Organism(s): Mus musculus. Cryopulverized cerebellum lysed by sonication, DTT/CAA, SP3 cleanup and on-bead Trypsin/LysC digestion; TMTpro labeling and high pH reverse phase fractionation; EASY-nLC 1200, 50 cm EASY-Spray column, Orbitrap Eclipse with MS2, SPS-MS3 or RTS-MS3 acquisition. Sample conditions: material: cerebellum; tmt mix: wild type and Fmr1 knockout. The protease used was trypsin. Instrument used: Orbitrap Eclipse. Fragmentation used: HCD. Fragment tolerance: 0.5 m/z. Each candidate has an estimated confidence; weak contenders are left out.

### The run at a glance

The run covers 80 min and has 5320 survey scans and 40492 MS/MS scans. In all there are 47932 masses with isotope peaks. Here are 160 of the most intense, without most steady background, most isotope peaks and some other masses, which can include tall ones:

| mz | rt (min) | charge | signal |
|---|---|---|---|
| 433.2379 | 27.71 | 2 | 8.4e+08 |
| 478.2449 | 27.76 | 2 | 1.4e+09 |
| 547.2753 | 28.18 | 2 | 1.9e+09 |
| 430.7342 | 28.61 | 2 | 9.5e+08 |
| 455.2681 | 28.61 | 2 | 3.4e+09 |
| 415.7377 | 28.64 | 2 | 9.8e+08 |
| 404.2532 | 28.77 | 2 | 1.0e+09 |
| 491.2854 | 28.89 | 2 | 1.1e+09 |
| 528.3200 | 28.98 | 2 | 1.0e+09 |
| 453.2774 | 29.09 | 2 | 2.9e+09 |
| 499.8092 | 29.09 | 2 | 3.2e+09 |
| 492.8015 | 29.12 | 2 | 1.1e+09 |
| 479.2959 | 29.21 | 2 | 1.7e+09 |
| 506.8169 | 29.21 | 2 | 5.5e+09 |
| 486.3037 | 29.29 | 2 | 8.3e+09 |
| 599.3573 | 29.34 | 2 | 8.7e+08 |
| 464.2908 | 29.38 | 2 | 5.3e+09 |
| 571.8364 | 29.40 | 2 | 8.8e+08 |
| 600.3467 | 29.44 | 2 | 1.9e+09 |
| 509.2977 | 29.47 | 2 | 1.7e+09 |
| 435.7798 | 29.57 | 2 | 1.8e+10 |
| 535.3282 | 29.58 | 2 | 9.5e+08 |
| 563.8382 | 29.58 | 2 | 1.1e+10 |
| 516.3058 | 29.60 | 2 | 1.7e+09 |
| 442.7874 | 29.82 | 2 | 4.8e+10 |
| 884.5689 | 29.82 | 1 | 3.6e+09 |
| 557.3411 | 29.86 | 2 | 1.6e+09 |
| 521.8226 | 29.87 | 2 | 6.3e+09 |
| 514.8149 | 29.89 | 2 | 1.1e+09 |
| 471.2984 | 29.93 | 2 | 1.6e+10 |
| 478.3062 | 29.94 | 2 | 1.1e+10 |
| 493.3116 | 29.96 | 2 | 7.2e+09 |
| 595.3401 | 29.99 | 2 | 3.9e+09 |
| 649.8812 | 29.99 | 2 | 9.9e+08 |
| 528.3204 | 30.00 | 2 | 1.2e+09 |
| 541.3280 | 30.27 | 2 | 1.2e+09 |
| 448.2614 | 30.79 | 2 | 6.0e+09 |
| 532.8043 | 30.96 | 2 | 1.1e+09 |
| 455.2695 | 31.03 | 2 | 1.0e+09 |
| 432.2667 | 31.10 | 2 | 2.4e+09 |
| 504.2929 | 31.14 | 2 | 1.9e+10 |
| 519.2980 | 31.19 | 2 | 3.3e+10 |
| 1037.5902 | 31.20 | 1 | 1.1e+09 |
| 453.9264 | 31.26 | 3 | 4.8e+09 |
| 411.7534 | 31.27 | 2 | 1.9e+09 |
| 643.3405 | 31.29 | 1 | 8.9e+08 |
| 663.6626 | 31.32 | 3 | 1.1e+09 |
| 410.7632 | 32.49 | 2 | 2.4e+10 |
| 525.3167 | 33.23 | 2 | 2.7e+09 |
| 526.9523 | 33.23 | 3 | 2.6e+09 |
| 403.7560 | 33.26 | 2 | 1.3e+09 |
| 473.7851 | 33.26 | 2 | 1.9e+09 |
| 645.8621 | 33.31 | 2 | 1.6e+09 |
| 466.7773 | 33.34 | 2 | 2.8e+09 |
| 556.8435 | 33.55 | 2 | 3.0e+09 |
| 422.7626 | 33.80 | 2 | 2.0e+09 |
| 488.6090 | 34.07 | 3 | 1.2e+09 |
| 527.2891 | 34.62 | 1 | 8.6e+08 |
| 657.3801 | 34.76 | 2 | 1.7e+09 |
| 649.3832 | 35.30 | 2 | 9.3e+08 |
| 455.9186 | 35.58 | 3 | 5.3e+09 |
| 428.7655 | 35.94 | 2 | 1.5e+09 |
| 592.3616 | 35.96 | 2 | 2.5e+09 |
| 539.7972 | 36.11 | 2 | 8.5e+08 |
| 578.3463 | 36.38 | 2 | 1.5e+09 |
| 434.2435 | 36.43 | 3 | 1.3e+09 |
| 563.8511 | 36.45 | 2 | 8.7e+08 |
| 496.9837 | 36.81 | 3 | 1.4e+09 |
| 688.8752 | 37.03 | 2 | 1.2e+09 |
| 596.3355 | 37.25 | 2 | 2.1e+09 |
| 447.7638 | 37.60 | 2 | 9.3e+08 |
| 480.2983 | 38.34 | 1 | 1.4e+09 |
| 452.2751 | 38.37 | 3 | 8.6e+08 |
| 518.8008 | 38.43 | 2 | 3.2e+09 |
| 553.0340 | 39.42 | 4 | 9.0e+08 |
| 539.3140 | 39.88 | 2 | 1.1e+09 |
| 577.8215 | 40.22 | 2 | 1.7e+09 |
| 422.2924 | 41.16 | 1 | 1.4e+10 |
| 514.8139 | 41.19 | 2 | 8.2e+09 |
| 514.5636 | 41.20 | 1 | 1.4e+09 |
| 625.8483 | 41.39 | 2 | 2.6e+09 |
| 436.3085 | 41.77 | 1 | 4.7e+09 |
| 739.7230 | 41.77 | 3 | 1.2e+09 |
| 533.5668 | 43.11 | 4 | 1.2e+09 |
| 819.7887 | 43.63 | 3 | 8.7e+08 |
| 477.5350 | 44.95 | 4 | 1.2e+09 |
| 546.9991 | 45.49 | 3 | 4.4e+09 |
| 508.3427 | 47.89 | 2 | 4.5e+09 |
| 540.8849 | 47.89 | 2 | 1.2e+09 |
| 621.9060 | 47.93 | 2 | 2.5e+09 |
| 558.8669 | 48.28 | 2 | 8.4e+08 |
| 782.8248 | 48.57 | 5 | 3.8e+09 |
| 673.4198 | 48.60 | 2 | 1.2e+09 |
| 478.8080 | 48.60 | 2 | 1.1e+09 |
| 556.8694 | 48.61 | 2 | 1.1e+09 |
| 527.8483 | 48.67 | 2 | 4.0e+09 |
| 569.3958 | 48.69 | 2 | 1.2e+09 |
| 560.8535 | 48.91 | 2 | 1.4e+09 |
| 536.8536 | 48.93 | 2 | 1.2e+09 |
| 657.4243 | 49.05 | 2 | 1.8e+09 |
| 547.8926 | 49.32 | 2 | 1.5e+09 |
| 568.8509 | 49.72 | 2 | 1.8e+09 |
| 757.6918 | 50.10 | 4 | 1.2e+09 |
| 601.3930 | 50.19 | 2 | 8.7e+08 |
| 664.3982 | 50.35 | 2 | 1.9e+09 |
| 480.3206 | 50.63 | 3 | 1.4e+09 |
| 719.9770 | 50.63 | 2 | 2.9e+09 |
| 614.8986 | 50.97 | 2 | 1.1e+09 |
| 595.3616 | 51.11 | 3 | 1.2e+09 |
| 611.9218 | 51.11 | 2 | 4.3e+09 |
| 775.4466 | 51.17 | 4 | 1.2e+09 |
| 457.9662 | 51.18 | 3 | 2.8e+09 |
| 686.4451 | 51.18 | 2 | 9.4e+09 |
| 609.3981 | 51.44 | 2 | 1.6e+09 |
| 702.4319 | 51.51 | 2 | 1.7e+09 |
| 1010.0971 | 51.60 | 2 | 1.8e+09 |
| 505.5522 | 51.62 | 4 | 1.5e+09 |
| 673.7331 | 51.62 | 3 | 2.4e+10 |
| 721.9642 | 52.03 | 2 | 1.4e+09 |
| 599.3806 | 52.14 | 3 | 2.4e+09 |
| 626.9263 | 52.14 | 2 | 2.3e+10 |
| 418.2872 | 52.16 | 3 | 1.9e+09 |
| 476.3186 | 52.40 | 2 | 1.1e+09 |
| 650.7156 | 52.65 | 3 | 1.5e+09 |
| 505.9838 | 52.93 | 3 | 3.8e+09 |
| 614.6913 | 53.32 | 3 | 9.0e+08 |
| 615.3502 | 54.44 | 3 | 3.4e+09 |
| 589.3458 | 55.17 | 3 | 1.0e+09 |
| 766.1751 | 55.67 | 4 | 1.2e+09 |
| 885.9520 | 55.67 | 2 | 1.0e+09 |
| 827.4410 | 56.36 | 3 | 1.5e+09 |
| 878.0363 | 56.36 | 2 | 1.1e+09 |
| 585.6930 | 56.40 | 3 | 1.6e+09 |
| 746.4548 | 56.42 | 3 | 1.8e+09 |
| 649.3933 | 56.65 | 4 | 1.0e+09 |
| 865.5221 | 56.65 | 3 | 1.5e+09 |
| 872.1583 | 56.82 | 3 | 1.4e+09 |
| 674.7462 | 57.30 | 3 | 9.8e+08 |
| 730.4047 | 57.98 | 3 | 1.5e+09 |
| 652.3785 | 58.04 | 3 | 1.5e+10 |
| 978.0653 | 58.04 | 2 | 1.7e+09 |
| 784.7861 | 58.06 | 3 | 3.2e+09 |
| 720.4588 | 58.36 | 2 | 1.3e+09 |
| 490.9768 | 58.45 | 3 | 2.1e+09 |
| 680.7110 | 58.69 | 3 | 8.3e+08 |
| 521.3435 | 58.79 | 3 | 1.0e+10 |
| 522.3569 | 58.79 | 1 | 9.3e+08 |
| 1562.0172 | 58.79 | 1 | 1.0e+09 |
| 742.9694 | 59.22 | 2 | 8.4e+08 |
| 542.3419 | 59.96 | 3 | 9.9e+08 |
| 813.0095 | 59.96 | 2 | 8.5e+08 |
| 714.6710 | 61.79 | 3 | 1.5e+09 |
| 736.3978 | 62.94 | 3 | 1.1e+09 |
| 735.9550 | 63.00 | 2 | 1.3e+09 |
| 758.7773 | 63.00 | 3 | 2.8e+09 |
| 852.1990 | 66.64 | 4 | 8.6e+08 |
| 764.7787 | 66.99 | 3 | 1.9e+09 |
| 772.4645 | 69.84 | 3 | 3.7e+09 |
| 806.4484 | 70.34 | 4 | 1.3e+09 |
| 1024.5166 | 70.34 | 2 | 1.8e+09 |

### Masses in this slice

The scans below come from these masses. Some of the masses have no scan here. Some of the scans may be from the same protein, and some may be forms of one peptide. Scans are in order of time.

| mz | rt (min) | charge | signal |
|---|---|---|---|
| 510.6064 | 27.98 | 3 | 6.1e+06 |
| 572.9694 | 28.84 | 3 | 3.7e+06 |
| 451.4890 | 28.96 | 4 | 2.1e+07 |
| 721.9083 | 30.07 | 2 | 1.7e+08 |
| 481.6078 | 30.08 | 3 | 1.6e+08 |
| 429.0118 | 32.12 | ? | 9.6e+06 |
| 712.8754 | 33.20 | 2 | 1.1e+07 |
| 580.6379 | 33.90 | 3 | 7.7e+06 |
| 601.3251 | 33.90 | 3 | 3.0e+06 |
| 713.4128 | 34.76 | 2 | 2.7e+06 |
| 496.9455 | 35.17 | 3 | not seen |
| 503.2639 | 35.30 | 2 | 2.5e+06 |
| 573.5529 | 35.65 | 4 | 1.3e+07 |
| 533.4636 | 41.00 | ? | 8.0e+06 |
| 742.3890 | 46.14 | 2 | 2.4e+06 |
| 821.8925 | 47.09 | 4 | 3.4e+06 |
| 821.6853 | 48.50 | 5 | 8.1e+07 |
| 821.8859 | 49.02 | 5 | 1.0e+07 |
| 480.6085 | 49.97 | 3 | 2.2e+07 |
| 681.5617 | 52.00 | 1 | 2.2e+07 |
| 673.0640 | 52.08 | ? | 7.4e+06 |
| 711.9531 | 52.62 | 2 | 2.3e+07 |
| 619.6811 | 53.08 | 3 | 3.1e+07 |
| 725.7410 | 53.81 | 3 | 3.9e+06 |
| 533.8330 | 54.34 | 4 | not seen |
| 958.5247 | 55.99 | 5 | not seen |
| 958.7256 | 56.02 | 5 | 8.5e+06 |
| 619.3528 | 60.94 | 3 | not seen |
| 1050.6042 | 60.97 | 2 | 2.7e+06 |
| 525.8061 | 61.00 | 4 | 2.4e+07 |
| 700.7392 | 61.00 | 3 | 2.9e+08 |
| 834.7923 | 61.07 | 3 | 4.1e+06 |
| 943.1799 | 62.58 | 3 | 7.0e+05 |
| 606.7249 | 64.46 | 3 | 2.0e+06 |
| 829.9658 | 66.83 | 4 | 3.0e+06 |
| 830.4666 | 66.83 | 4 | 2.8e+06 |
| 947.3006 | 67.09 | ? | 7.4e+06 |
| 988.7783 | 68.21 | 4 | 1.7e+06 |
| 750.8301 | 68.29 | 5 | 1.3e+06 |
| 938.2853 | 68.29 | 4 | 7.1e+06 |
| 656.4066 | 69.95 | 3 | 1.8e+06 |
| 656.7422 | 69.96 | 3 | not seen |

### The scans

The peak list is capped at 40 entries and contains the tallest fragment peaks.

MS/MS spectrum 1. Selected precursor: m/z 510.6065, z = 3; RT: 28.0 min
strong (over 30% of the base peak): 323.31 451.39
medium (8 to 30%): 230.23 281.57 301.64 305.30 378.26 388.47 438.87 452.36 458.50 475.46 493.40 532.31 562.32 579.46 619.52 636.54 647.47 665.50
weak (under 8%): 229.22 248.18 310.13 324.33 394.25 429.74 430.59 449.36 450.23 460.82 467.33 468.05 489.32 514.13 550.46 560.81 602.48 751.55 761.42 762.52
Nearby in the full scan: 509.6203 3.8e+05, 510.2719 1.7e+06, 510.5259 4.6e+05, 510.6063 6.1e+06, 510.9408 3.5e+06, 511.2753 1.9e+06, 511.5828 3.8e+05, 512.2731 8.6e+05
Sequence: [TMTpro]-TSGDNDGQK[TMTpro]
Confidence: secure, 99%
Labelled peaks: 451.39 [y1]; 579.46 [y2]; 636.54 [y3]; 751.55 [y4]; 493.40 [b2]; 550.46 [b3]; 665.50 [b4]; 619.52 [y3-NH3]; 475.46 [b2-H2O]; 647.47 [b4-H2O]; 438.87 [b6-H2O 2+]; 467.33 [b7-H2O 2+]; 452.36 [y1 M+1]

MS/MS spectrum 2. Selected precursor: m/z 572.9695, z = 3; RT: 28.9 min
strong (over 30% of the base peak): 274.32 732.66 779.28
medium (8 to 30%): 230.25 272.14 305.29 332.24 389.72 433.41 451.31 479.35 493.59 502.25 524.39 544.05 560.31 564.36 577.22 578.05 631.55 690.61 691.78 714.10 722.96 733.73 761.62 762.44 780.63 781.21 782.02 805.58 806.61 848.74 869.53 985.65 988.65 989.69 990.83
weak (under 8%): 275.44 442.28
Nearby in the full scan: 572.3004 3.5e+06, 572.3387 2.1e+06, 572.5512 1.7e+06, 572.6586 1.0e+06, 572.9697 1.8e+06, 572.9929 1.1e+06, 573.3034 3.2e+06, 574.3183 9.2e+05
Sequence: [TMTpro]-QSGLASHTANGDVR
Confidence: secure, 99%
Labelled peaks: 274.32 [y2]; 631.55 [y6]; 732.66 [y7]; 869.53 [y8]; 433.41 [b1]; 690.61 [b4]; 761.62 [b5]; 848.74 [b6]; 985.65 [b7]; 493.59 [b7 2+]; 544.05 [b8 2+]; 733.73 [y7 M+1]

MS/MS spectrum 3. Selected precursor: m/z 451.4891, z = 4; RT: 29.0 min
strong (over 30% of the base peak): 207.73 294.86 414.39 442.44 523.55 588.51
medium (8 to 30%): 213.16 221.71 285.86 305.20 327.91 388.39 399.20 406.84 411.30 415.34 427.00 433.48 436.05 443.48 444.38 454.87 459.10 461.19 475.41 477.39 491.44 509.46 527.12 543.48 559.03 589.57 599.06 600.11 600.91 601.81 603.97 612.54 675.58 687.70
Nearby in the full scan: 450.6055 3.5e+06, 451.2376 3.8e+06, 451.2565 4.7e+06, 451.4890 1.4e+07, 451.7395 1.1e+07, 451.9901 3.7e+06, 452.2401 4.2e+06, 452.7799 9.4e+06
Sequence: [TMTpro]-HPDM[Oxidation]DEAVHK[TMTpro]
Confidence: probable, 95%
Labelled peaks: 588.51 [y2]; 294.86 [y2 2+]; 442.44 [b1]; 221.71 [b1 2+]; 327.91 [b3 2+]; 523.55 [b6 2+]; 559.03 [b7 2+]; 414.39 [a1]; 443.48 [b1 M+1]; 589.57 [y2 M+1]

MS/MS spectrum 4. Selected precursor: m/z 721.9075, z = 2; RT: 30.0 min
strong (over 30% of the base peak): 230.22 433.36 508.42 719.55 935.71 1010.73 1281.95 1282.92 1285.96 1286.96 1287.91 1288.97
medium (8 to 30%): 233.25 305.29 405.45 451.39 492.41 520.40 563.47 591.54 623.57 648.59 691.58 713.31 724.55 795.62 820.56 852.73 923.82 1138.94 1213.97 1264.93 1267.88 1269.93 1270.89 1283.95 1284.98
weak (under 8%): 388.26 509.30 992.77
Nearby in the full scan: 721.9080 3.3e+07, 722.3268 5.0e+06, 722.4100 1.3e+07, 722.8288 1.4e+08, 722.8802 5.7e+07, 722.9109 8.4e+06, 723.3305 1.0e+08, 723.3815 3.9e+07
Sequence: [TMTpro]-QSAGATN[Deamidated]GK[TMTpro]
Confidence: secure, 99%
Labelled peaks: 451.39 [y1]; 508.42 [y2]; 623.57 [y3]; 724.55 [y4]; 795.62 [y5]; 852.73 [y6]; 923.82 [y7]; 1010.73 [y8]; 433.36 [b1]; 520.40 [b2]; 591.54 [b3]; 648.59 [b4]; 719.55 [b5]; 820.56 [b6]; 935.71 [b7]; 405.45 [a1]; 492.41 [a2]; 563.47 [a3]; 691.58 [a5]; 713.31 [precursor-H2O 2+]; 509.30 [y2 M+1]

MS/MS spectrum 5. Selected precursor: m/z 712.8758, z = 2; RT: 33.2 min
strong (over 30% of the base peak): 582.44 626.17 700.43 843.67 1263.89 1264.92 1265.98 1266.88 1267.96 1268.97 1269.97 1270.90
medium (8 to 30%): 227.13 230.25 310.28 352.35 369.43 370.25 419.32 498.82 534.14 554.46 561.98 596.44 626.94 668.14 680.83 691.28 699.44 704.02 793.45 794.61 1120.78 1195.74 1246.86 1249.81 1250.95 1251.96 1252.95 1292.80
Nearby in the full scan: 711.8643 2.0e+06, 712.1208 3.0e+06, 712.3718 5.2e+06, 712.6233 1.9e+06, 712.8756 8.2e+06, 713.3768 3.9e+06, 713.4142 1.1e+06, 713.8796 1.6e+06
Sequence: [TMTpro]-GGYPGGAGTVER
Confidence: probable, 90%
Labelled peaks: 843.67 [y9]; 419.32 [b2]; 582.44 [b3]; 793.45 [b6]; 1250.95 [b11]; 554.46 [a3]; 704.02 [precursor-H2O 2+]; 1251.96 [b11 M+1]

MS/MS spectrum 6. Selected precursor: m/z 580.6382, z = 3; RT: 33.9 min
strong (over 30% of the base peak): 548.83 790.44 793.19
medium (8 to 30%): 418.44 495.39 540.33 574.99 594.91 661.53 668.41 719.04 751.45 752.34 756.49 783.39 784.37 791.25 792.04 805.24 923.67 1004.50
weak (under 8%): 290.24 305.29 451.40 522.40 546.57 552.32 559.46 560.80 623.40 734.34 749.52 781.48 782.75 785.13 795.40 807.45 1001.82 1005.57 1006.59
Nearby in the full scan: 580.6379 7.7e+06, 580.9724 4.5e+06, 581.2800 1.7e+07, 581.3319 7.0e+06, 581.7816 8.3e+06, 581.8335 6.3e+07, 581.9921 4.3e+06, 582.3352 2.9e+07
Sequence: [TMTpro]-IQDRGDQAFTER
Confidence: secure, 99%
Labelled peaks: 552.32 [y4]; 623.40 [y5]; 751.45 [y6]; 923.67 [y8]; 540.33 [y9 2+]; 418.44 [b1]; 546.57 [b2]; 661.53 [b3]; 495.39 [b6 2+]; 559.46 [b7 2+]; 594.91 [b8 2+]; 668.41 [b9 2+]; 719.04 [b10 2+]; 783.39 [b11 2+]; 574.99 [precursor-H2O 3+]; 752.34 [y6 M+1]

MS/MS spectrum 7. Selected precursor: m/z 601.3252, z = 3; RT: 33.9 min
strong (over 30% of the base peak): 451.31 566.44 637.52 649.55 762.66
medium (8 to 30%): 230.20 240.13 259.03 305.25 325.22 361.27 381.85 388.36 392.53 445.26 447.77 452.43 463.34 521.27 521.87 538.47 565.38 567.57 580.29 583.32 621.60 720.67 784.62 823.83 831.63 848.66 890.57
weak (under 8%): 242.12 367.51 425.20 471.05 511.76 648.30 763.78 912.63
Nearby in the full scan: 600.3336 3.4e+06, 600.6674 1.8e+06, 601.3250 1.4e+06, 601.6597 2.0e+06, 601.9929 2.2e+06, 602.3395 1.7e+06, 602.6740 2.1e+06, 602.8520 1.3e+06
Sequence: [TMTpro]-SEQIQQM[Oxidation]ADK[TMTpro]
Confidence: secure, 99%
Labelled peaks: 451.31 [y1]; 566.44 [y2]; 637.52 [y3]; 784.62 [y4]; 912.63 [y5]; 392.53 [b1]; 649.55 [b3]; 762.66 [b4]; 890.57 [b5]; 583.32 [b7 2+]; 511.76 [y6-H2O 2+]; 621.60 [a3]; 452.43 [y1 M+1]; 567.57 [y2 M+1]; 763.78 [b4 M+1]

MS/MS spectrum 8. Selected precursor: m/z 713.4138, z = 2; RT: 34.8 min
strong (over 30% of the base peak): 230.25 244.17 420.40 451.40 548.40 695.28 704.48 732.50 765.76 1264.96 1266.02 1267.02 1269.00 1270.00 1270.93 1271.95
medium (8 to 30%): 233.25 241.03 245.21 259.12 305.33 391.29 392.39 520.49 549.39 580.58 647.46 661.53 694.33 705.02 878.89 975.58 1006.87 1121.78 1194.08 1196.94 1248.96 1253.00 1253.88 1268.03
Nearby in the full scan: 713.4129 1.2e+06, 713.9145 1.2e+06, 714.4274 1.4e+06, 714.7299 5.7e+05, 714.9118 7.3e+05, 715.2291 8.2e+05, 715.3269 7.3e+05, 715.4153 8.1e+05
Sequence: [TMTpro]-DQIANEK[TMTpro]
Confidence: secure, 99%
Labelled peaks: 451.40 [y1]; 580.58 [y2]; 765.76 [y4]; 1006.87 [y6]; 420.40 [b1]; 548.40 [b2]; 661.53 [b3]; 732.50 [b4]; 975.58 [b6]; 392.39 [a1]; 520.49 [a2]; 704.48 [precursor-H2O 2+]; 549.39 [b2 M+1]

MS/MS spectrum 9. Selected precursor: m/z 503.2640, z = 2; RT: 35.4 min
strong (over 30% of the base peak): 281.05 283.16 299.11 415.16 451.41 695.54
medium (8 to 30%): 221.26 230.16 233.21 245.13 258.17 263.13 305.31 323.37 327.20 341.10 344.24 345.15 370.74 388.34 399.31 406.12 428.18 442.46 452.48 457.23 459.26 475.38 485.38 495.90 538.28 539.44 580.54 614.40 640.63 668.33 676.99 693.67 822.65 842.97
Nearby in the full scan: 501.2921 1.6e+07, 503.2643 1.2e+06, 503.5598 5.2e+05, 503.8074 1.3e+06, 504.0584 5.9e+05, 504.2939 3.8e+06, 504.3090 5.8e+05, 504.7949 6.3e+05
Sequence: unknown

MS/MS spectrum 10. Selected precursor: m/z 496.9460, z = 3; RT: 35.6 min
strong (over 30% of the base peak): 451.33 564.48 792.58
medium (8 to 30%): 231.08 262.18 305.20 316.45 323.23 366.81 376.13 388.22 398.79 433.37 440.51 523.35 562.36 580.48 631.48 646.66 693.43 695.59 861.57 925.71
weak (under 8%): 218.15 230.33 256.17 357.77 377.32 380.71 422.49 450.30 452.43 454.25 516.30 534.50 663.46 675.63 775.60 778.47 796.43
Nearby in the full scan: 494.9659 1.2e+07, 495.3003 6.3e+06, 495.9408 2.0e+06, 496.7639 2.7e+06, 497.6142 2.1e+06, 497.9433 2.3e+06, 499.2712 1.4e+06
Sequence: [TMTpro]-AM[Oxidation]GDTEIK[TMTpro]
Confidence: probable, 95%
Labelled peaks: 451.33 [y1]; 564.48 [y2]; 693.43 [y3]; 376.13 [b1]; 523.35 [b2]; 262.18 [b2 2+]; 580.48 [b3]; 695.59 [b4]; 796.43 [b5]; 398.79 [b5 2+]; 925.71 [b6]; 433.37 [y1-H2O]; 675.63 [y3-H2O]; 562.36 [b3-H2O]; 778.47 [b5-H2O]; 454.25 [b6-H2O 2+]; 377.32 [b1 M+1]; 452.43 [y1 M+1]

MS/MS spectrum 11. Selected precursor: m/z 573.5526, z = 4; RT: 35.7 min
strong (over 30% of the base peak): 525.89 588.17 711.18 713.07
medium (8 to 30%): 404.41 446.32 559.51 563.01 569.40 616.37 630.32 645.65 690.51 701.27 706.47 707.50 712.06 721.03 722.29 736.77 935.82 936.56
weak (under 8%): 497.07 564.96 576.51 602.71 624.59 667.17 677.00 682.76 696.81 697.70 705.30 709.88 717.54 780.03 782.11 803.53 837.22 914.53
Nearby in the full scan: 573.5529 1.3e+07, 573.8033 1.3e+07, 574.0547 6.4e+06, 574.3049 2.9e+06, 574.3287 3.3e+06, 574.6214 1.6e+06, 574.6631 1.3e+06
Sequence: [TMTpro]-VPTDREDSQRIDELSAR
Confidence: secure, 99%
Labelled peaks: 446.32 [y4]; 690.51 [y6]; 803.53 [y7]; 588.17 [y10 2+]; 645.65 [y11 2+]; 709.88 [y12 2+]; 525.89 [y13 3+]; 630.32 [y16 3+]; 404.41 [b1]; 717.54 [b4]; 559.51 [b7 2+]; 667.17 [b9 2+]; 616.37 [b13 3+]; 569.40 [precursor-H2O 4+]

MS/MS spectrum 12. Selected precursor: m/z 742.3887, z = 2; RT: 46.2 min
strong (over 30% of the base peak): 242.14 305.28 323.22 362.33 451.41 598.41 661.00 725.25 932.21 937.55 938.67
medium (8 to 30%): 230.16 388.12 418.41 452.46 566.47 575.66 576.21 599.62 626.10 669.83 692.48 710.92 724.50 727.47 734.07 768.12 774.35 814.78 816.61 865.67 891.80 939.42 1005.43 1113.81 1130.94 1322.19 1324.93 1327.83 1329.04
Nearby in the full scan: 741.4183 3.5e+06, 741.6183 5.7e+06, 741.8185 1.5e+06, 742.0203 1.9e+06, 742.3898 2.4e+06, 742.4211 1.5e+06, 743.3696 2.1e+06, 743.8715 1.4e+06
Sequence: [Acetyl]-AQISNNSEFK[TMTpro]
Confidence: secure, 99%
Labelled peaks: 451.41 [y1]; 598.41 [y2]; 727.47 [y3]; 242.14 [b2]

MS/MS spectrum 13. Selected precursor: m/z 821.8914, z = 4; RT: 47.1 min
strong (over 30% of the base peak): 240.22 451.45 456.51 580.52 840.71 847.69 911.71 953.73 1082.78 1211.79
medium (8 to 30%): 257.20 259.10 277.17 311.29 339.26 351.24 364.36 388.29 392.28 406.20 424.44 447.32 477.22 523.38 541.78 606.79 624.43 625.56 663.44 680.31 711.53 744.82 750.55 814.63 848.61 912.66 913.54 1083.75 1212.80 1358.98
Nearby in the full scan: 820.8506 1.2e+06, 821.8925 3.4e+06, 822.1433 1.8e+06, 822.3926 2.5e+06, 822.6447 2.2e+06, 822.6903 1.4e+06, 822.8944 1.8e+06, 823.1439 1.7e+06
Sequence: [TMTpro]-SMTSELEEM[Oxidation]EYEQQPAAVPSM[Oxidation]EK[TMTpro]
Confidence: secure, 99%
Labelled peaks: 451.45 [y1]; 580.52 [y2]; 814.63 [y4]; 911.71 [y5]; 456.51 [y5 2+]; 523.38 [b2]; 624.43 [b3]; 711.53 [b4]; 840.71 [b5]; 953.73 [b6]; 1082.78 [b7]; 1211.79 [b8]; 364.36 [y3 2+ or a1]; 744.82 [y11-H2O 2+ or b10 2+]; 912.66 [y5 M+1]; 1083.75 [b7 M+1]; 1212.80 [b8 M+1]

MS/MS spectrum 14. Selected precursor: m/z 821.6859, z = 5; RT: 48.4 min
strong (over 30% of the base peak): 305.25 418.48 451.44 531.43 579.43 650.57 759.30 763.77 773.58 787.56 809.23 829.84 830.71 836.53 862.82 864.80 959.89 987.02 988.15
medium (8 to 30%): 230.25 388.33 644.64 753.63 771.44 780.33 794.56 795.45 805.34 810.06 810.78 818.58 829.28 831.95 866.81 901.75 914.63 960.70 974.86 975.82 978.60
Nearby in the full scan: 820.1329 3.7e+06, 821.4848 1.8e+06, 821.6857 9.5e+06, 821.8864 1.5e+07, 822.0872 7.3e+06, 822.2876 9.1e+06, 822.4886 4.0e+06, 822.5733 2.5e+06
Sequence: [TMTpro]-LILEQM[Oxidation]QK[TMTpro]DPQALSEHLK[TMTpro]NPVIAQK[TMTpro]
Confidence: secure, 99%
Labelled peaks: 451.44 [y1]; 579.43 [y2]; 650.57 [y3]; 763.77 [y4]; 862.82 [y5]; 959.89 [y6]; 753.63 [y8 2+]; 987.02 [y12 2+]; 418.48 [b1]; 531.43 [b2]; 644.64 [b3]; 773.58 [b4]; 901.75 [b5]; 805.34 [b8 2+]; 829.84 [b16 3+]; 818.58 [precursor-H2O 5+]; 960.70 [y6 M+1]

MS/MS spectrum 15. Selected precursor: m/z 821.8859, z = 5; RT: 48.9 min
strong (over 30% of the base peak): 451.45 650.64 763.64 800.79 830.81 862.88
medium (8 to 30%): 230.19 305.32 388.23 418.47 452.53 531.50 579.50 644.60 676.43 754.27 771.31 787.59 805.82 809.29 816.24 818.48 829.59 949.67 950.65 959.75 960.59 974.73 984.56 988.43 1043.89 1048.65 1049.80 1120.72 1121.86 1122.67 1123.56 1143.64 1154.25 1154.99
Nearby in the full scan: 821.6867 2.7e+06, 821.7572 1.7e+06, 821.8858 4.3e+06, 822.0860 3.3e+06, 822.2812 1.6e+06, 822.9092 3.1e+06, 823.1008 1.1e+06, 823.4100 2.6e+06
Sequence: [TMTpro]-LILEQM[Oxidation]QK[TMTpro]DPQALSEHLK[TMTpro]NPVIAQK[TMTpro] at M+1
Confidence: secure, 98%
Labelled peaks: 451.45 [y1]; 579.50 [y2]; 650.64 [y3]; 763.64 [y4]; 959.75 [y6]; 418.47 [b1]; 531.50 [b2]; 644.60 [b3]; 1048.65 [b6]; 829.59 [b16 3+]; 862.88 [b9 2+ or y5]; 818.48 [precursor-H2O 5+]

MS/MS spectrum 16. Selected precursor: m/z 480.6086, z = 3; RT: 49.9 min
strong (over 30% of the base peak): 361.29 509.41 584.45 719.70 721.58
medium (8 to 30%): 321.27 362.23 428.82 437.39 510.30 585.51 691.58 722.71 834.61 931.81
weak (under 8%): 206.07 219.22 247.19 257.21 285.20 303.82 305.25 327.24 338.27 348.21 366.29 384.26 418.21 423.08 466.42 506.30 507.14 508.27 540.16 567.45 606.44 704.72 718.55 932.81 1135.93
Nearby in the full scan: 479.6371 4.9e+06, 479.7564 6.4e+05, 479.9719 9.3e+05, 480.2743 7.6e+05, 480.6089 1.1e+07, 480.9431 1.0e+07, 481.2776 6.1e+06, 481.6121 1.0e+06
Sequence: [TMTpro]-GFPIHFVYR
Confidence: secure, 99%
Labelled peaks: 338.27 [y2]; 437.39 [y3]; 219.22 [y3 2+]; 584.45 [y4]; 721.58 [y5]; 361.29 [y5 2+]; 834.61 [y6]; 931.81 [y7]; 466.42 [y7 2+]; 540.16 [y8 2+]; 509.41 [b2]; 606.44 [b3]; 303.82 [b3 2+]; 719.70 [b4]; 428.82 [b5 2+]; 321.27 [y2-NH3]; 567.45 [y4-NH3]; 691.58 [a4]; 510.30 [b2 M+1]; 585.51 [y4 M+1]; 722.71 [y5 M+1]; 932.81 [y7 M+1]

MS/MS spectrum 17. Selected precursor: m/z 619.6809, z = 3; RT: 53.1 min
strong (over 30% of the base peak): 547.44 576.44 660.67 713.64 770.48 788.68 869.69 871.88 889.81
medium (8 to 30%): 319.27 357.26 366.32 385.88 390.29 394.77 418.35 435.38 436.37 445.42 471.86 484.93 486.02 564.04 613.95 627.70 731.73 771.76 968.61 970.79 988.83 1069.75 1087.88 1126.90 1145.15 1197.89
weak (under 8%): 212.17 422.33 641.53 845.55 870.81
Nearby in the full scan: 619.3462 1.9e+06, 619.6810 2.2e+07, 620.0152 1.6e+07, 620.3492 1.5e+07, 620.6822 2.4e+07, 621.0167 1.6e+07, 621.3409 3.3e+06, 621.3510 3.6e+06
Sequence: [TMTpro]-LEIAGTVVGHWAGSR
Confidence: secure, 99%
Labelled peaks: 319.27 [y3]; 390.29 [y4]; 576.44 [y5]; 713.64 [y6]; 385.88 [y7 2+]; 869.69 [y8]; 435.38 [y8 2+]; 968.61 [y9]; 484.93 [y9 2+]; 1069.75 [y10]; 1126.90 [y11]; 1197.89 [y12]; 418.35 [b1]; 547.44 [b2]; 660.67 [b3]; 731.73 [b4]; 788.68 [b5]; 889.81 [b6]; 988.83 [b7]; 1087.88 [b8]; 1145.15 [b9]; 641.53 [b10 2+]; 871.88 [b6-H2O]; 970.79 [b7-H2O]; 486.02 [b7-H2O 2+]; 564.04 [y11 2+ or b9-H2O 2+]; 613.95 [precursor-H2O 3+]; 870.81 [y8 M+1]

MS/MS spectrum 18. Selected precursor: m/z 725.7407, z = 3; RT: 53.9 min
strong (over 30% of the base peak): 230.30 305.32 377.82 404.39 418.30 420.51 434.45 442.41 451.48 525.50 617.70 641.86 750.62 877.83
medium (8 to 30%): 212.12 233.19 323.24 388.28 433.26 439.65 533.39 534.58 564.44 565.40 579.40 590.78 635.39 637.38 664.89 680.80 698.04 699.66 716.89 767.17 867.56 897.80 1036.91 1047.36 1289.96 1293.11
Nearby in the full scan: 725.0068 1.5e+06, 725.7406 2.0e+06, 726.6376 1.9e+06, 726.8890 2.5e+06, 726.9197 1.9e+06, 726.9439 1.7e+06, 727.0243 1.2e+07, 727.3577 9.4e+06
Sequence: [TMTpro]-VPSYLNYHFLGEK[TMTpro]
Confidence: probable, 90%
Labelled peaks: 451.48 [y1]; 637.38 [y3]; 750.62 [y4]; 897.80 [y5]; 404.39 [b1]; 434.45 [y1-NH3]

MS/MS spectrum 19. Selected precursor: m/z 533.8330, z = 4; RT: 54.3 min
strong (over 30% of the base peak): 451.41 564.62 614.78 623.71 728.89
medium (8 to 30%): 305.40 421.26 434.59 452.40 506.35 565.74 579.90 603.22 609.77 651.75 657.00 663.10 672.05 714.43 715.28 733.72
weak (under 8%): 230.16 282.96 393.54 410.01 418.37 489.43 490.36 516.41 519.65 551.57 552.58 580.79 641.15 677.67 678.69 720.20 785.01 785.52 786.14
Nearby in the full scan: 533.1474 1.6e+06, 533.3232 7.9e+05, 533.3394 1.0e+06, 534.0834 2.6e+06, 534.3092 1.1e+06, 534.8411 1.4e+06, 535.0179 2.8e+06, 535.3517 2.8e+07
Sequence: [TMTpro]-NRLPPEFSPLIIK[TMTpro]
Confidence: secure, 99%
Labelled peaks: 451.41 [y1]; 564.62 [y2]; 282.96 [y2 2+]; 677.67 [y3]; 785.52 [b4]; 393.54 [b4 2+]; 506.35 [b6 2+]; 579.90 [b7 2+]; 623.71 [b8 2+]; 672.05 [b9 2+]; 728.89 [b10 2+]; 785.01 [b11 2+]; 663.10 [b9-H2O 2+]; 614.78 [b8-H2O 2+ or b8-NH3 2+]; 452.40 [y1 M+1]; 565.74 [y2 M+1]

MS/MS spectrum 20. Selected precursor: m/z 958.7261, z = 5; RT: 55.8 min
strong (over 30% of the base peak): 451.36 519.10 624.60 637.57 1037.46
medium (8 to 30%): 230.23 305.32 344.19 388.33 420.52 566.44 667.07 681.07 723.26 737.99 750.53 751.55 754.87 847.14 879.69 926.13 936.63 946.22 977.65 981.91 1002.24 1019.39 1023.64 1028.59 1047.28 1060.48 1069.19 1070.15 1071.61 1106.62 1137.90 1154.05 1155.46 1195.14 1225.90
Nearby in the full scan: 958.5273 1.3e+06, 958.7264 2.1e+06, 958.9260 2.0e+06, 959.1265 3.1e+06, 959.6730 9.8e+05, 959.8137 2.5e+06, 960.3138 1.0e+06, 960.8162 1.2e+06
Sequence: [TMTpro]-DAIK[TMTpro]PNLM[Oxidation]QTLEGTPVFVHAGPFANIAHGNSSVLADK[TMTpro] at M+1
Confidence: favoured, 80%
Labelled peaks: 451.36 [y1]; 566.44 [y2]; 637.57 [y3]; 750.53 [y4]; 936.63 [y6]; 1023.64 [y7]; 1037.46 [y18 2+]; 1155.46 [y20 2+]; 519.10 [b4 2+]; 624.60 [b6 2+]; 681.07 [b7 2+]; 754.87 [b8 2+]; 1069.19 [b14 2+]

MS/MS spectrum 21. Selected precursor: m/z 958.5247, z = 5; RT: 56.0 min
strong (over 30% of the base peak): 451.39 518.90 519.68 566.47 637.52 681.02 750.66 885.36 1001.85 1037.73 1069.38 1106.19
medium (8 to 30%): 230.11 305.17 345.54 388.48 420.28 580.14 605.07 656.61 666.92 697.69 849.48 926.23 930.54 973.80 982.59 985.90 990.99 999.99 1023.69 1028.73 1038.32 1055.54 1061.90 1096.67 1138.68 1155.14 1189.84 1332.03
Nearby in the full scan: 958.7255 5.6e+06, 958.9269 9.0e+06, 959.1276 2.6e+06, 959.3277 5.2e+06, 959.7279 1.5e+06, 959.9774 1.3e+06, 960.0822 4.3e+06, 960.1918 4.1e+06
Sequence: [TMTpro]-DAIK[TMTpro]PNLM[Oxidation]QTLEGTPVFVHAGPFANIAHGNSSVLADK[TMTpro]
Confidence: probable, 90%
Labelled peaks: 451.39 [y1]; 566.47 [y2]; 637.52 [y3]; 750.66 [y4]; 849.48 [y5]; 1023.69 [y7]; 1332.03 [y10]; 1001.85 [y17 2+]; 1155.14 [y20 2+]; 420.28 [b1]; 518.90 [b4 2+]; 681.02 [b7 2+]; 1069.38 [b14 2+]; 1096.67 [y19-H2O 2+]

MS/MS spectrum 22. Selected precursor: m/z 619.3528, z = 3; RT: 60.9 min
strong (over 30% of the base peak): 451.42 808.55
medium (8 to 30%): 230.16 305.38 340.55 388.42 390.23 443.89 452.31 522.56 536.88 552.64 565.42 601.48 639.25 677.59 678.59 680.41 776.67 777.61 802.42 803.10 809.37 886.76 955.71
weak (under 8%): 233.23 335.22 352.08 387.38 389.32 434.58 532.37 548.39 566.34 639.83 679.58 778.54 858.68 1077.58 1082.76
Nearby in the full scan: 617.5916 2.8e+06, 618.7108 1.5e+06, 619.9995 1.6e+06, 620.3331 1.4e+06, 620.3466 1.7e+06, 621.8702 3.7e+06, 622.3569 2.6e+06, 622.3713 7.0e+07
Sequence: [TMTpro]-FIDQFVYSTK[TMTpro]
Confidence: secure, 99%
Labelled peaks: 552.64 [y2]; 639.25 [y3]; 802.42 [y4]; 565.42 [b2]; 680.41 [b3]; 808.55 [b4]; 955.71 [b5]; 451.42 [y1 or y5 2+]; 566.34 [b2 M+1]; 809.37 [b4 M+1]

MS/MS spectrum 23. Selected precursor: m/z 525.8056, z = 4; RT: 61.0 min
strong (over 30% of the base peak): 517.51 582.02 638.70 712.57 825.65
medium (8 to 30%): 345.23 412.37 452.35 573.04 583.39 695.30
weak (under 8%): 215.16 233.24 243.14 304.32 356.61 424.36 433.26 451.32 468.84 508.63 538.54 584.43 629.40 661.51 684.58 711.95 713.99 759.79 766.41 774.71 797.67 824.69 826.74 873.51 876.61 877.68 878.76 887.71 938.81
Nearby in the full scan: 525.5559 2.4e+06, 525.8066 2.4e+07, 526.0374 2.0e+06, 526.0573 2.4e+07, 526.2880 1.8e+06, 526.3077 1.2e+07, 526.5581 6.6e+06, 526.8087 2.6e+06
Sequence: [TMTpro]-FMELLEPLSERK[TMTpro]
Confidence: secure, 99%
Labelled peaks: 451.32 [y1]; 304.32 [y2 2+]; 412.37 [y4 2+]; 468.84 [y5 2+]; 517.51 [y6 2+]; 345.23 [y6 3+]; 582.02 [y7 2+]; 638.70 [y8 2+]; 695.30 [y9 2+]; 759.79 [y10 2+]; 452.35 [b1]; 583.39 [b2]; 712.57 [b3]; 573.04 [y7-H2O 2+]; 424.36 [a1]; 684.58 [a3]; 825.65 [b11 2+ or b4]; 584.43 [b2 M+1]

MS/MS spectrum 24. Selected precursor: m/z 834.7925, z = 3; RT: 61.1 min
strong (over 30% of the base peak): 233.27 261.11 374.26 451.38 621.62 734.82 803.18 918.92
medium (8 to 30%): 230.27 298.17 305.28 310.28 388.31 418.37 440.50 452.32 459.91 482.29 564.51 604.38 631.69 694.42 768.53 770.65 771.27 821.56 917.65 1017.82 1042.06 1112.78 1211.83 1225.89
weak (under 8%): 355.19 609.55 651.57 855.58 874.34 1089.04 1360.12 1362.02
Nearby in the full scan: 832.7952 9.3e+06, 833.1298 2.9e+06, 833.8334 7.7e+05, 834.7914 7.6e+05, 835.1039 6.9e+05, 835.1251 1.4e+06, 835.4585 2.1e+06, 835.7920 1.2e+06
Sequence: M[Oxidation]LISSEDVLHSWAVPSLGLK[TMTpro]
Confidence: secure, 99%
Labelled peaks: 451.38 [y1]; 564.51 [y2]; 621.62 [y3]; 734.82 [y4]; 821.56 [y5]; 918.92 [y6]; 459.91 [y6 2+]; 1017.82 [y7]; 1089.04 [y8]; 1362.02 [y10]; 609.55 [y14 3+]; 261.11 [b2]; 374.26 [b3]; 604.38 [y3-NH3]; 1112.78 [y18-H2O 2+]; 233.27 [a2]; 452.32 [y1 M+1]

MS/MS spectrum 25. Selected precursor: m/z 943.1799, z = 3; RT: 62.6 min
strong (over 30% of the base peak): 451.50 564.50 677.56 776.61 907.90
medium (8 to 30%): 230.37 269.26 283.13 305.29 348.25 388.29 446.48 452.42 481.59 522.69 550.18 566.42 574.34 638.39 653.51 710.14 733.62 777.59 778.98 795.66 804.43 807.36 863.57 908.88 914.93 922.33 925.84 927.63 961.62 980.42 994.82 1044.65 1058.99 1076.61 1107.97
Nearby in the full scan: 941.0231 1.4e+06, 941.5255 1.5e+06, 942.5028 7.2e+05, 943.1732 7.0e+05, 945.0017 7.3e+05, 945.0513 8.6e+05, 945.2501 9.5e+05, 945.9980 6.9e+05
Sequence: [TMTpro]-M[Oxidation]ADSTTMLSISDPIHMVLIK[TMTpro]
Confidence: probable, 90%
Labelled peaks: 451.50 [y1]; 564.50 [y2]; 677.56 [y3]; 776.61 [y4]; 907.90 [y5]; 1044.65 [y6]; 638.39 [b3]; 927.63 [b6]; 777.59 [y4 M+1]; 908.88 [y5 M+1]

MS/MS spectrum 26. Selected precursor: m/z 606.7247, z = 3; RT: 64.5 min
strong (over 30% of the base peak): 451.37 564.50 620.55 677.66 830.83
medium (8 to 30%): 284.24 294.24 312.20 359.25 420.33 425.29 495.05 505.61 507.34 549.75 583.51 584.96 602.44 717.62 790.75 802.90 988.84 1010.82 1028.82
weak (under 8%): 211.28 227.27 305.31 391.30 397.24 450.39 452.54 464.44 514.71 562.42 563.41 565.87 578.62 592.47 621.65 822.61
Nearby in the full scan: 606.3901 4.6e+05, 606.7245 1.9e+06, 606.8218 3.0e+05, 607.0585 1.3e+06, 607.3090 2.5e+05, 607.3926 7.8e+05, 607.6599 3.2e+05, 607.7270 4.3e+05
Sequence: [TMTpro]-N[Deamidated]SIPIPTIIIK[TMTpro]
Confidence: secure, 98%
Labelled peaks: 451.37 [y1]; 564.50 [y2]; 677.66 [y3]; 790.75 [y4]; 988.84 [y6]; 495.05 [y6 2+]; 420.33 [b1]; 507.34 [b2]; 620.55 [b3]; 717.62 [b4]; 830.83 [b5]; 464.44 [b6 2+]; 1028.82 [b7]; 602.44 [b3-H2O]; 1010.82 [b7-H2O]; 562.42 [b8-H2O 2+]; 592.47 [a3]; 452.54 [y1 M+1]; 621.65 [b3 M+1]

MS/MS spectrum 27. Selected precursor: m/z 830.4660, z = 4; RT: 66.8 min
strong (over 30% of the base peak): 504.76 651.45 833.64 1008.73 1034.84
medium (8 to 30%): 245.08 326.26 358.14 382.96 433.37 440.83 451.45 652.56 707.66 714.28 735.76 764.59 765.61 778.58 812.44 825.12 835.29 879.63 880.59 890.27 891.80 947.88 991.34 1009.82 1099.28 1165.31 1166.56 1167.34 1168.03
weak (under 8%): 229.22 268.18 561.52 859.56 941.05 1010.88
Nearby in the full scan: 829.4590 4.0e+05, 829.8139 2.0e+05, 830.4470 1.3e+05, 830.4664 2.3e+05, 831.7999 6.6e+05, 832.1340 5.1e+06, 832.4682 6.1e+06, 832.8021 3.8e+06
Sequence: [TMTpro]-QAFLDELESSDLPVALLLAQ[Deamidated]HK[TMTpro]DR at M+1
Confidence: uncertain, 60%
Other possibilities: [TMTpro]-QAFLDELESSDLPVALLLAQHK[TMTpro]DR at M+2 [outside chance, 30%]
The extra dalton could be deamidation or an isotope peak.
Labelled peaks (best match): 859.56 [y4]; 735.76 [y10 2+]; 833.64 [y12 2+]; 947.88 [y14 2+]; 991.34 [y15 2+]; 1034.84 [y16 2+]; 1099.28 [y17 2+]; 433.37 [b1]; 651.45 [b3]; 326.26 [b3 2+]; 764.59 [b4]; 382.96 [b4 2+]; 879.63 [b5]; 1008.73 [b6]; 561.52 [b7 2+]; 890.27 [y13 2+ or y21 3+]; 652.56 [b3 M+1]; 765.61 [b4 M+1]; 880.59 [b5 M+1]; 1009.82 [b6 M+1]

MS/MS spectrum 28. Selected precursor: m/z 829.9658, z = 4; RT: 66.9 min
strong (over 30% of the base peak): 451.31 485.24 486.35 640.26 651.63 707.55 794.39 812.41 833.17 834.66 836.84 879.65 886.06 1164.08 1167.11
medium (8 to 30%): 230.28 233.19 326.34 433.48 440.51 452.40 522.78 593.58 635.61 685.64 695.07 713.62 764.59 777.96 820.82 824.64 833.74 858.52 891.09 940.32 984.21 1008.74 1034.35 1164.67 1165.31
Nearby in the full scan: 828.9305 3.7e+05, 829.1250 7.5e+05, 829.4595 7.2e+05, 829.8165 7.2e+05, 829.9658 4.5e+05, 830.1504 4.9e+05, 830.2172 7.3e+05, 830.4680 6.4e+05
Sequence: [TMTpro]-QAFLDELESSDLPVALLLAQHK[TMTpro]DR
Confidence: probable, 90%
Labelled peaks: 833.17 [y12 2+]; 593.58 [y13 3+]; 1034.35 [y16 2+]; 433.48 [b1]; 651.63 [b3]; 326.34 [b3 2+]; 764.59 [b4]; 879.65 [b5]; 440.51 [b5 2+]; 1008.74 [b6]

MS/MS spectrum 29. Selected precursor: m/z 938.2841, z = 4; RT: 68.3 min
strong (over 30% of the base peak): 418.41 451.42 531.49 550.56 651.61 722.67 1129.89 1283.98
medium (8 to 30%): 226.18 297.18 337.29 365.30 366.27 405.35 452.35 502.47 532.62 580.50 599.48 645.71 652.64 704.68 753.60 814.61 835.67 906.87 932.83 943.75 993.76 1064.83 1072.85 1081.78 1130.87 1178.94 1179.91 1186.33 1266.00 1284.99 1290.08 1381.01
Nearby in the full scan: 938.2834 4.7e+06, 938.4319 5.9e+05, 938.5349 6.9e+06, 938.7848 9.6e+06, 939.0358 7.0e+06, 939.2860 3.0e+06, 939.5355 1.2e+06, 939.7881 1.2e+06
Sequence: [TMTpro]-LLPWEEGPGPPPPPLPGPLSQPQASALATVK[TMTpro]
Confidence: secure, 99%
Labelled peaks: 451.42 [y1]; 550.56 [y2]; 651.61 [y3]; 722.67 [y4]; 835.67 [y5]; 906.87 [y6]; 993.76 [y7]; 1064.83 [y8]; 1290.08 [y10]; 645.71 [y10 2+]; 418.41 [b1]; 531.49 [b2]; 814.61 [b4]; 943.75 [b5]; 1072.85 [b6]; 1129.89 [b7]; 1283.98 [b9]; 1381.01 [b10]; 704.68 [y4-H2O]; 932.83 [b15-H2O 2+]; 452.35 [y1 M+1]; 532.62 [b2 M+1]; 652.64 [y3 M+1]; 1130.87 [b7 M+1]; 1284.99 [b9 M+1]

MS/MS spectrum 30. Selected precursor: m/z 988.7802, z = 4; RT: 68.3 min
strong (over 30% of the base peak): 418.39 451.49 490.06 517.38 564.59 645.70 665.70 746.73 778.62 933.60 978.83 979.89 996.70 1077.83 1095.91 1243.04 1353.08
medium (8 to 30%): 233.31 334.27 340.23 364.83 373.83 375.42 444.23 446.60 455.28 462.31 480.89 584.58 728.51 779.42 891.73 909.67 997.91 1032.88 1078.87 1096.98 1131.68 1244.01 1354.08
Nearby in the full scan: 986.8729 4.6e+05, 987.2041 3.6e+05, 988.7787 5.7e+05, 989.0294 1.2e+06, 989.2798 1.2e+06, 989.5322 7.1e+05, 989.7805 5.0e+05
Sequence: [TMTpro]-LVQTYSVFPNQDEM[Oxidation]SDVVVQPYNSLLTLK[TMTpro]
Confidence: secure, 99%
Labelled peaks: 451.49 [y1]; 564.59 [y2]; 665.70 [y3]; 778.62 [y4]; 891.73 [y5]; 446.60 [y5 2+]; 978.83 [y6]; 490.06 [y6 2+]; 1353.08 [y9]; 418.39 [b1]; 517.38 [b2]; 645.70 [b3]; 746.73 [b4]; 909.67 [b5]; 996.70 [b6]; 1095.91 [b7]; 1243.04 [b8]; 728.51 [b4-H2O]; 1077.83 [b7-H2O]; 779.42 [y4 M+1]; 979.89 [y6 M+1]; 1078.87 [b7-H2O M+1]; 1096.98 [b7 M+1]; 1244.01 [b8 M+1]; 1354.08 [y9 M+1]

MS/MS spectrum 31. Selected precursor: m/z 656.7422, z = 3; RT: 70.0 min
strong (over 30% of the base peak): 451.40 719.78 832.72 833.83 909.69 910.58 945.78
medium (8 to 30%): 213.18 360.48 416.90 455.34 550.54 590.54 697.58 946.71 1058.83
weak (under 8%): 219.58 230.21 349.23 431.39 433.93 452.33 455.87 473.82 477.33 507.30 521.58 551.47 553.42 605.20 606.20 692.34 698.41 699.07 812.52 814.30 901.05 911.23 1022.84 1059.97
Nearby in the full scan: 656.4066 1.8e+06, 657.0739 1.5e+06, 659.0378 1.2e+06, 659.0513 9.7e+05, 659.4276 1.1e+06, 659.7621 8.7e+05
Sequence: [TMTpro]-ATLEILIPDFVK[TMTpro] at M+1
Confidence: secure, 99%
Labelled peaks: 451.40 [y1]; 550.54 [y2]; 697.58 [y3]; 812.52 [y4]; 909.69 [y5]; 455.34 [y5 2+]; 1022.84 [y6]; 477.33 [b2]; 590.54 [b3]; 360.48 [b4 2+]; 832.72 [b5]; 416.90 [b5 2+]; 945.78 [b6]; 1058.83 [b7]; 452.33 [y1 M+1]; 551.47 [y2 M+1]; 698.41 [y3 M+1]; 833.83 [b5 M+1]; 910.58 [y5 M+1]; 946.71 [b6 M+1]; 1059.97 [b7 M+1]

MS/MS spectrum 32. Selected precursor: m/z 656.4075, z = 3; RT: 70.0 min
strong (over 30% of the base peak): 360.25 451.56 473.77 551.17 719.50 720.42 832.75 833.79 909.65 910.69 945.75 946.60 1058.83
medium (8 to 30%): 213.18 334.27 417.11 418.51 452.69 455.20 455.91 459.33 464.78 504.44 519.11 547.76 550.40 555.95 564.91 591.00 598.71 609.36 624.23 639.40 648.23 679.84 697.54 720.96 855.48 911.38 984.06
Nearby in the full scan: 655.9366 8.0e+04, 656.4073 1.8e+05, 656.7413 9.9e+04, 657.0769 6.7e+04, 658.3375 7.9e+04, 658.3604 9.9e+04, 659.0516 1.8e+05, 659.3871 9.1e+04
Sequence: [TMTpro]-ATLEILIPDFVK[TMTpro]
Confidence: secure, 99%
Labelled peaks: 451.56 [y1]; 550.40 [y2]; 697.54 [y3]; 909.65 [y5]; 719.50 [b4]; 832.75 [b5]; 417.11 [b5 2+]; 945.75 [b6]; 473.77 [b6 2+]; 1058.83 [b7]; 459.33 [b2-H2O]; 452.69 [y1 M+1]; 833.79 [b5 M+1]; 910.69 [y5 M+1]

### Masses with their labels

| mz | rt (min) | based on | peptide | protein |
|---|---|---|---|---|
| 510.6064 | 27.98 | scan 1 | [TMTpro]-TSGDNDGQK[TMTpro] | Pcp4 |
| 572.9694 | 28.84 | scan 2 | [TMTpro]-QSGLASHTANGDVR | Rbsn |
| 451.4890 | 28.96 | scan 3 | [TMTpro]-HPDM[Oxidation]DEAVHK[TMTpro] | Shank1 |
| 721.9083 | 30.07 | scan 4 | [TMTpro]-QSAGATN[Deamidated]GK[TMTpro] | Pcp4 |
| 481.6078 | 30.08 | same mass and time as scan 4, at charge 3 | [TMTpro]-QSAGATN[Deamidated]GK[TMTpro] | Pcp4 |
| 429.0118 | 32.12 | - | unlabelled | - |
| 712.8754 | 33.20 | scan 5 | [TMTpro]-GGYPGGAGTVER | Fzd1 |
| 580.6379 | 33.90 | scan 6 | [TMTpro]-IQDRGDQAFTER | Mapkapk2 |
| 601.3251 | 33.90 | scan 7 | [TMTpro]-SEQIQQM[Oxidation]ADK[TMTpro] | Cit |
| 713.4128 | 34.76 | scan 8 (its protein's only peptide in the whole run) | [TMTpro]-DQIANEK[TMTpro] | Fam13a (rests on one peptide) |
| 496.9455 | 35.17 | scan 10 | [TMTpro]-AM[Oxidation]GDTEIK[TMTpro] | Copb2 |
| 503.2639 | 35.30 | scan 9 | unlabelled | - |
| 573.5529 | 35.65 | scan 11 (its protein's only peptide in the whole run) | [TMTpro]-VPTDREDSQRIDELSAR | Sema4d (rests on one peptide) |
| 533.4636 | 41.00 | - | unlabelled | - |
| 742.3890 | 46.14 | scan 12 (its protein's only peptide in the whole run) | [Acetyl]-AQISNNSEFK[TMTpro] | Pik3c2a (rests on one peptide) |
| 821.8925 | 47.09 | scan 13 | [TMTpro]-SMTSELEEM[Oxidation]EYEQQPAAVPSM[Oxidation]EK[TMTpro] | a variant or close relative of Shank1 |
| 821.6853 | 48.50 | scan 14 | [TMTpro]-LILEQM[Oxidation]QK[TMTpro]DPQALSEHLK[TMTpro]NPVIAQK[TMTpro] | Stip1 |
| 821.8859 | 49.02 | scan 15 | [TMTpro]-LILEQM[Oxidation]QK[TMTpro]DPQALSEHLK[TMTpro]NPVIAQK[TMTpro] at M+1 | Stip1 |
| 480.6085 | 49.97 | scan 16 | [TMTpro]-GFPIHFVYR | Cep76 |
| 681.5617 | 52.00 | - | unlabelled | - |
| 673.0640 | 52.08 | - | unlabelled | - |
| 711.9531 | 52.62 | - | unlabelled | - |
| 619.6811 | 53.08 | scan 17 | [TMTpro]-LEIAGTVVGHWAGSR | FAM120A |
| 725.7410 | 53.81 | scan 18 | [TMTpro]-VPSYLNYHFLGEK[TMTpro] | Fzd1 |
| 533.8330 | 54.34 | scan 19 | [TMTpro]-NRLPPEFSPLIIK[TMTpro] | FAM120A |
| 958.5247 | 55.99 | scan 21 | [TMTpro]-DAIK[TMTpro]PNLM[Oxidation]QTLEGTPVFVHAGPFANIAHGNSSVLADK[TMTpro] | Mthfd1l |
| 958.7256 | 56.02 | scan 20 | [TMTpro]-DAIK[TMTpro]PNLM[Oxidation]QTLEGTPVFVHAGPFANIAHGNSSVLADK[TMTpro] at M+1 (uncertain) | Mthfd1l, if the peptide is right |
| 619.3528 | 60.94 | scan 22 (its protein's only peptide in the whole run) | [TMTpro]-FIDQFVYSTK[TMTpro] | Nsd3 (rests on one peptide) |
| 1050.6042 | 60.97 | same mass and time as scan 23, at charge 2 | [TMTpro]-FMELLEPLSERK[TMTpro] | Sptbn1 |
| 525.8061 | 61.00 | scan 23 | [TMTpro]-FMELLEPLSERK[TMTpro] | Sptbn1 |
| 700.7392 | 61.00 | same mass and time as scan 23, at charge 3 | [TMTpro]-FMELLEPLSERK[TMTpro] | Sptbn1 |
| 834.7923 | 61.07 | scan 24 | M[Oxidation]LISSEDVLHSWAVPSLGLK[TMTpro] | Mtco2 |
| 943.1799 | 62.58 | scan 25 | [TMTpro]-M[Oxidation]ADSTTMLSISDPIHMVLIK[TMTpro] | Cep76 |
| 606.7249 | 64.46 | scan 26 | [TMTpro]-N[Deamidated]SIPIPTIIIK[TMTpro] | Shank1 |
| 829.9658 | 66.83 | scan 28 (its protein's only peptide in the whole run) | [TMTpro]-QAFLDELESSDLPVALLLAQHK[TMTpro]DR | Mnat1 (rests on one peptide) |
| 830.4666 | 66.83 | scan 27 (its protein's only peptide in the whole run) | [TMTpro]-QAFLDELESSDLPVALLLAQ[Deamidated]HK[TMTpro]DR at M+1 (uncertain) | Mnat1 (rests on one peptide) |
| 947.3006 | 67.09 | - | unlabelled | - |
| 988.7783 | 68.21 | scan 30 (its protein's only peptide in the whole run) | [TMTpro]-LVQTYSVFPNQDEM[Oxidation]SDVVVQPYNSLLTLK[TMTpro] | Tubg1 (or a close relative) (rests on one peptide) |
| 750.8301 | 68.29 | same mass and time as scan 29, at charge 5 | [TMTpro]-LLPWEEGPGPPPPPLPGPLSQPQASALATVK[TMTpro] | Shank1 |
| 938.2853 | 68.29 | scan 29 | [TMTpro]-LLPWEEGPGPPPPPLPGPLSQPQASALATVK[TMTpro] | Shank1 |
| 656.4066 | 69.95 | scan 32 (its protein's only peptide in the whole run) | [TMTpro]-ATLEILIPDFVK[TMTpro] | Dgcr8 (rests on one peptide) |
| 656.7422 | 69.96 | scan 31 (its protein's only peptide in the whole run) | [TMTpro]-ATLEILIPDFVK[TMTpro] at M+1 | Dgcr8 (rests on one peptide) |

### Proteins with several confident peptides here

- Scans 1 and 4: 2 peptides of Calmodulin regulator protein PCP4 (Pcp4, P63054). These scans cover residues 5-13 and 16-24 of its 62 residues.
- Scans 3, 13, 26 and 29: 4 peptides of SH3 and multiple ankyrin repeat domains protein 1 (Shank1, D3YZU1) or of its close relatives.
- Scans 5 and 18: 2 peptides of Frizzled-1 (Fzd1, O70421). These scans cover residues 255-266 and 277-289 of its 642 residues.
- Scans 16 and 25: 2 peptides of Centrosomal protein of 76 kDa (Cep76, Q0VEJ0). These scans cover residues 179-198 and 595-603 of its 659 residues.
- Scans 17 and 19: 2 peptides of Constitutive coactivator of PPAR-gamma-like protein 1 (FAM120A, Q6A0A9). These scans cover residues 629-641 and 945-959 of its 1112 residues.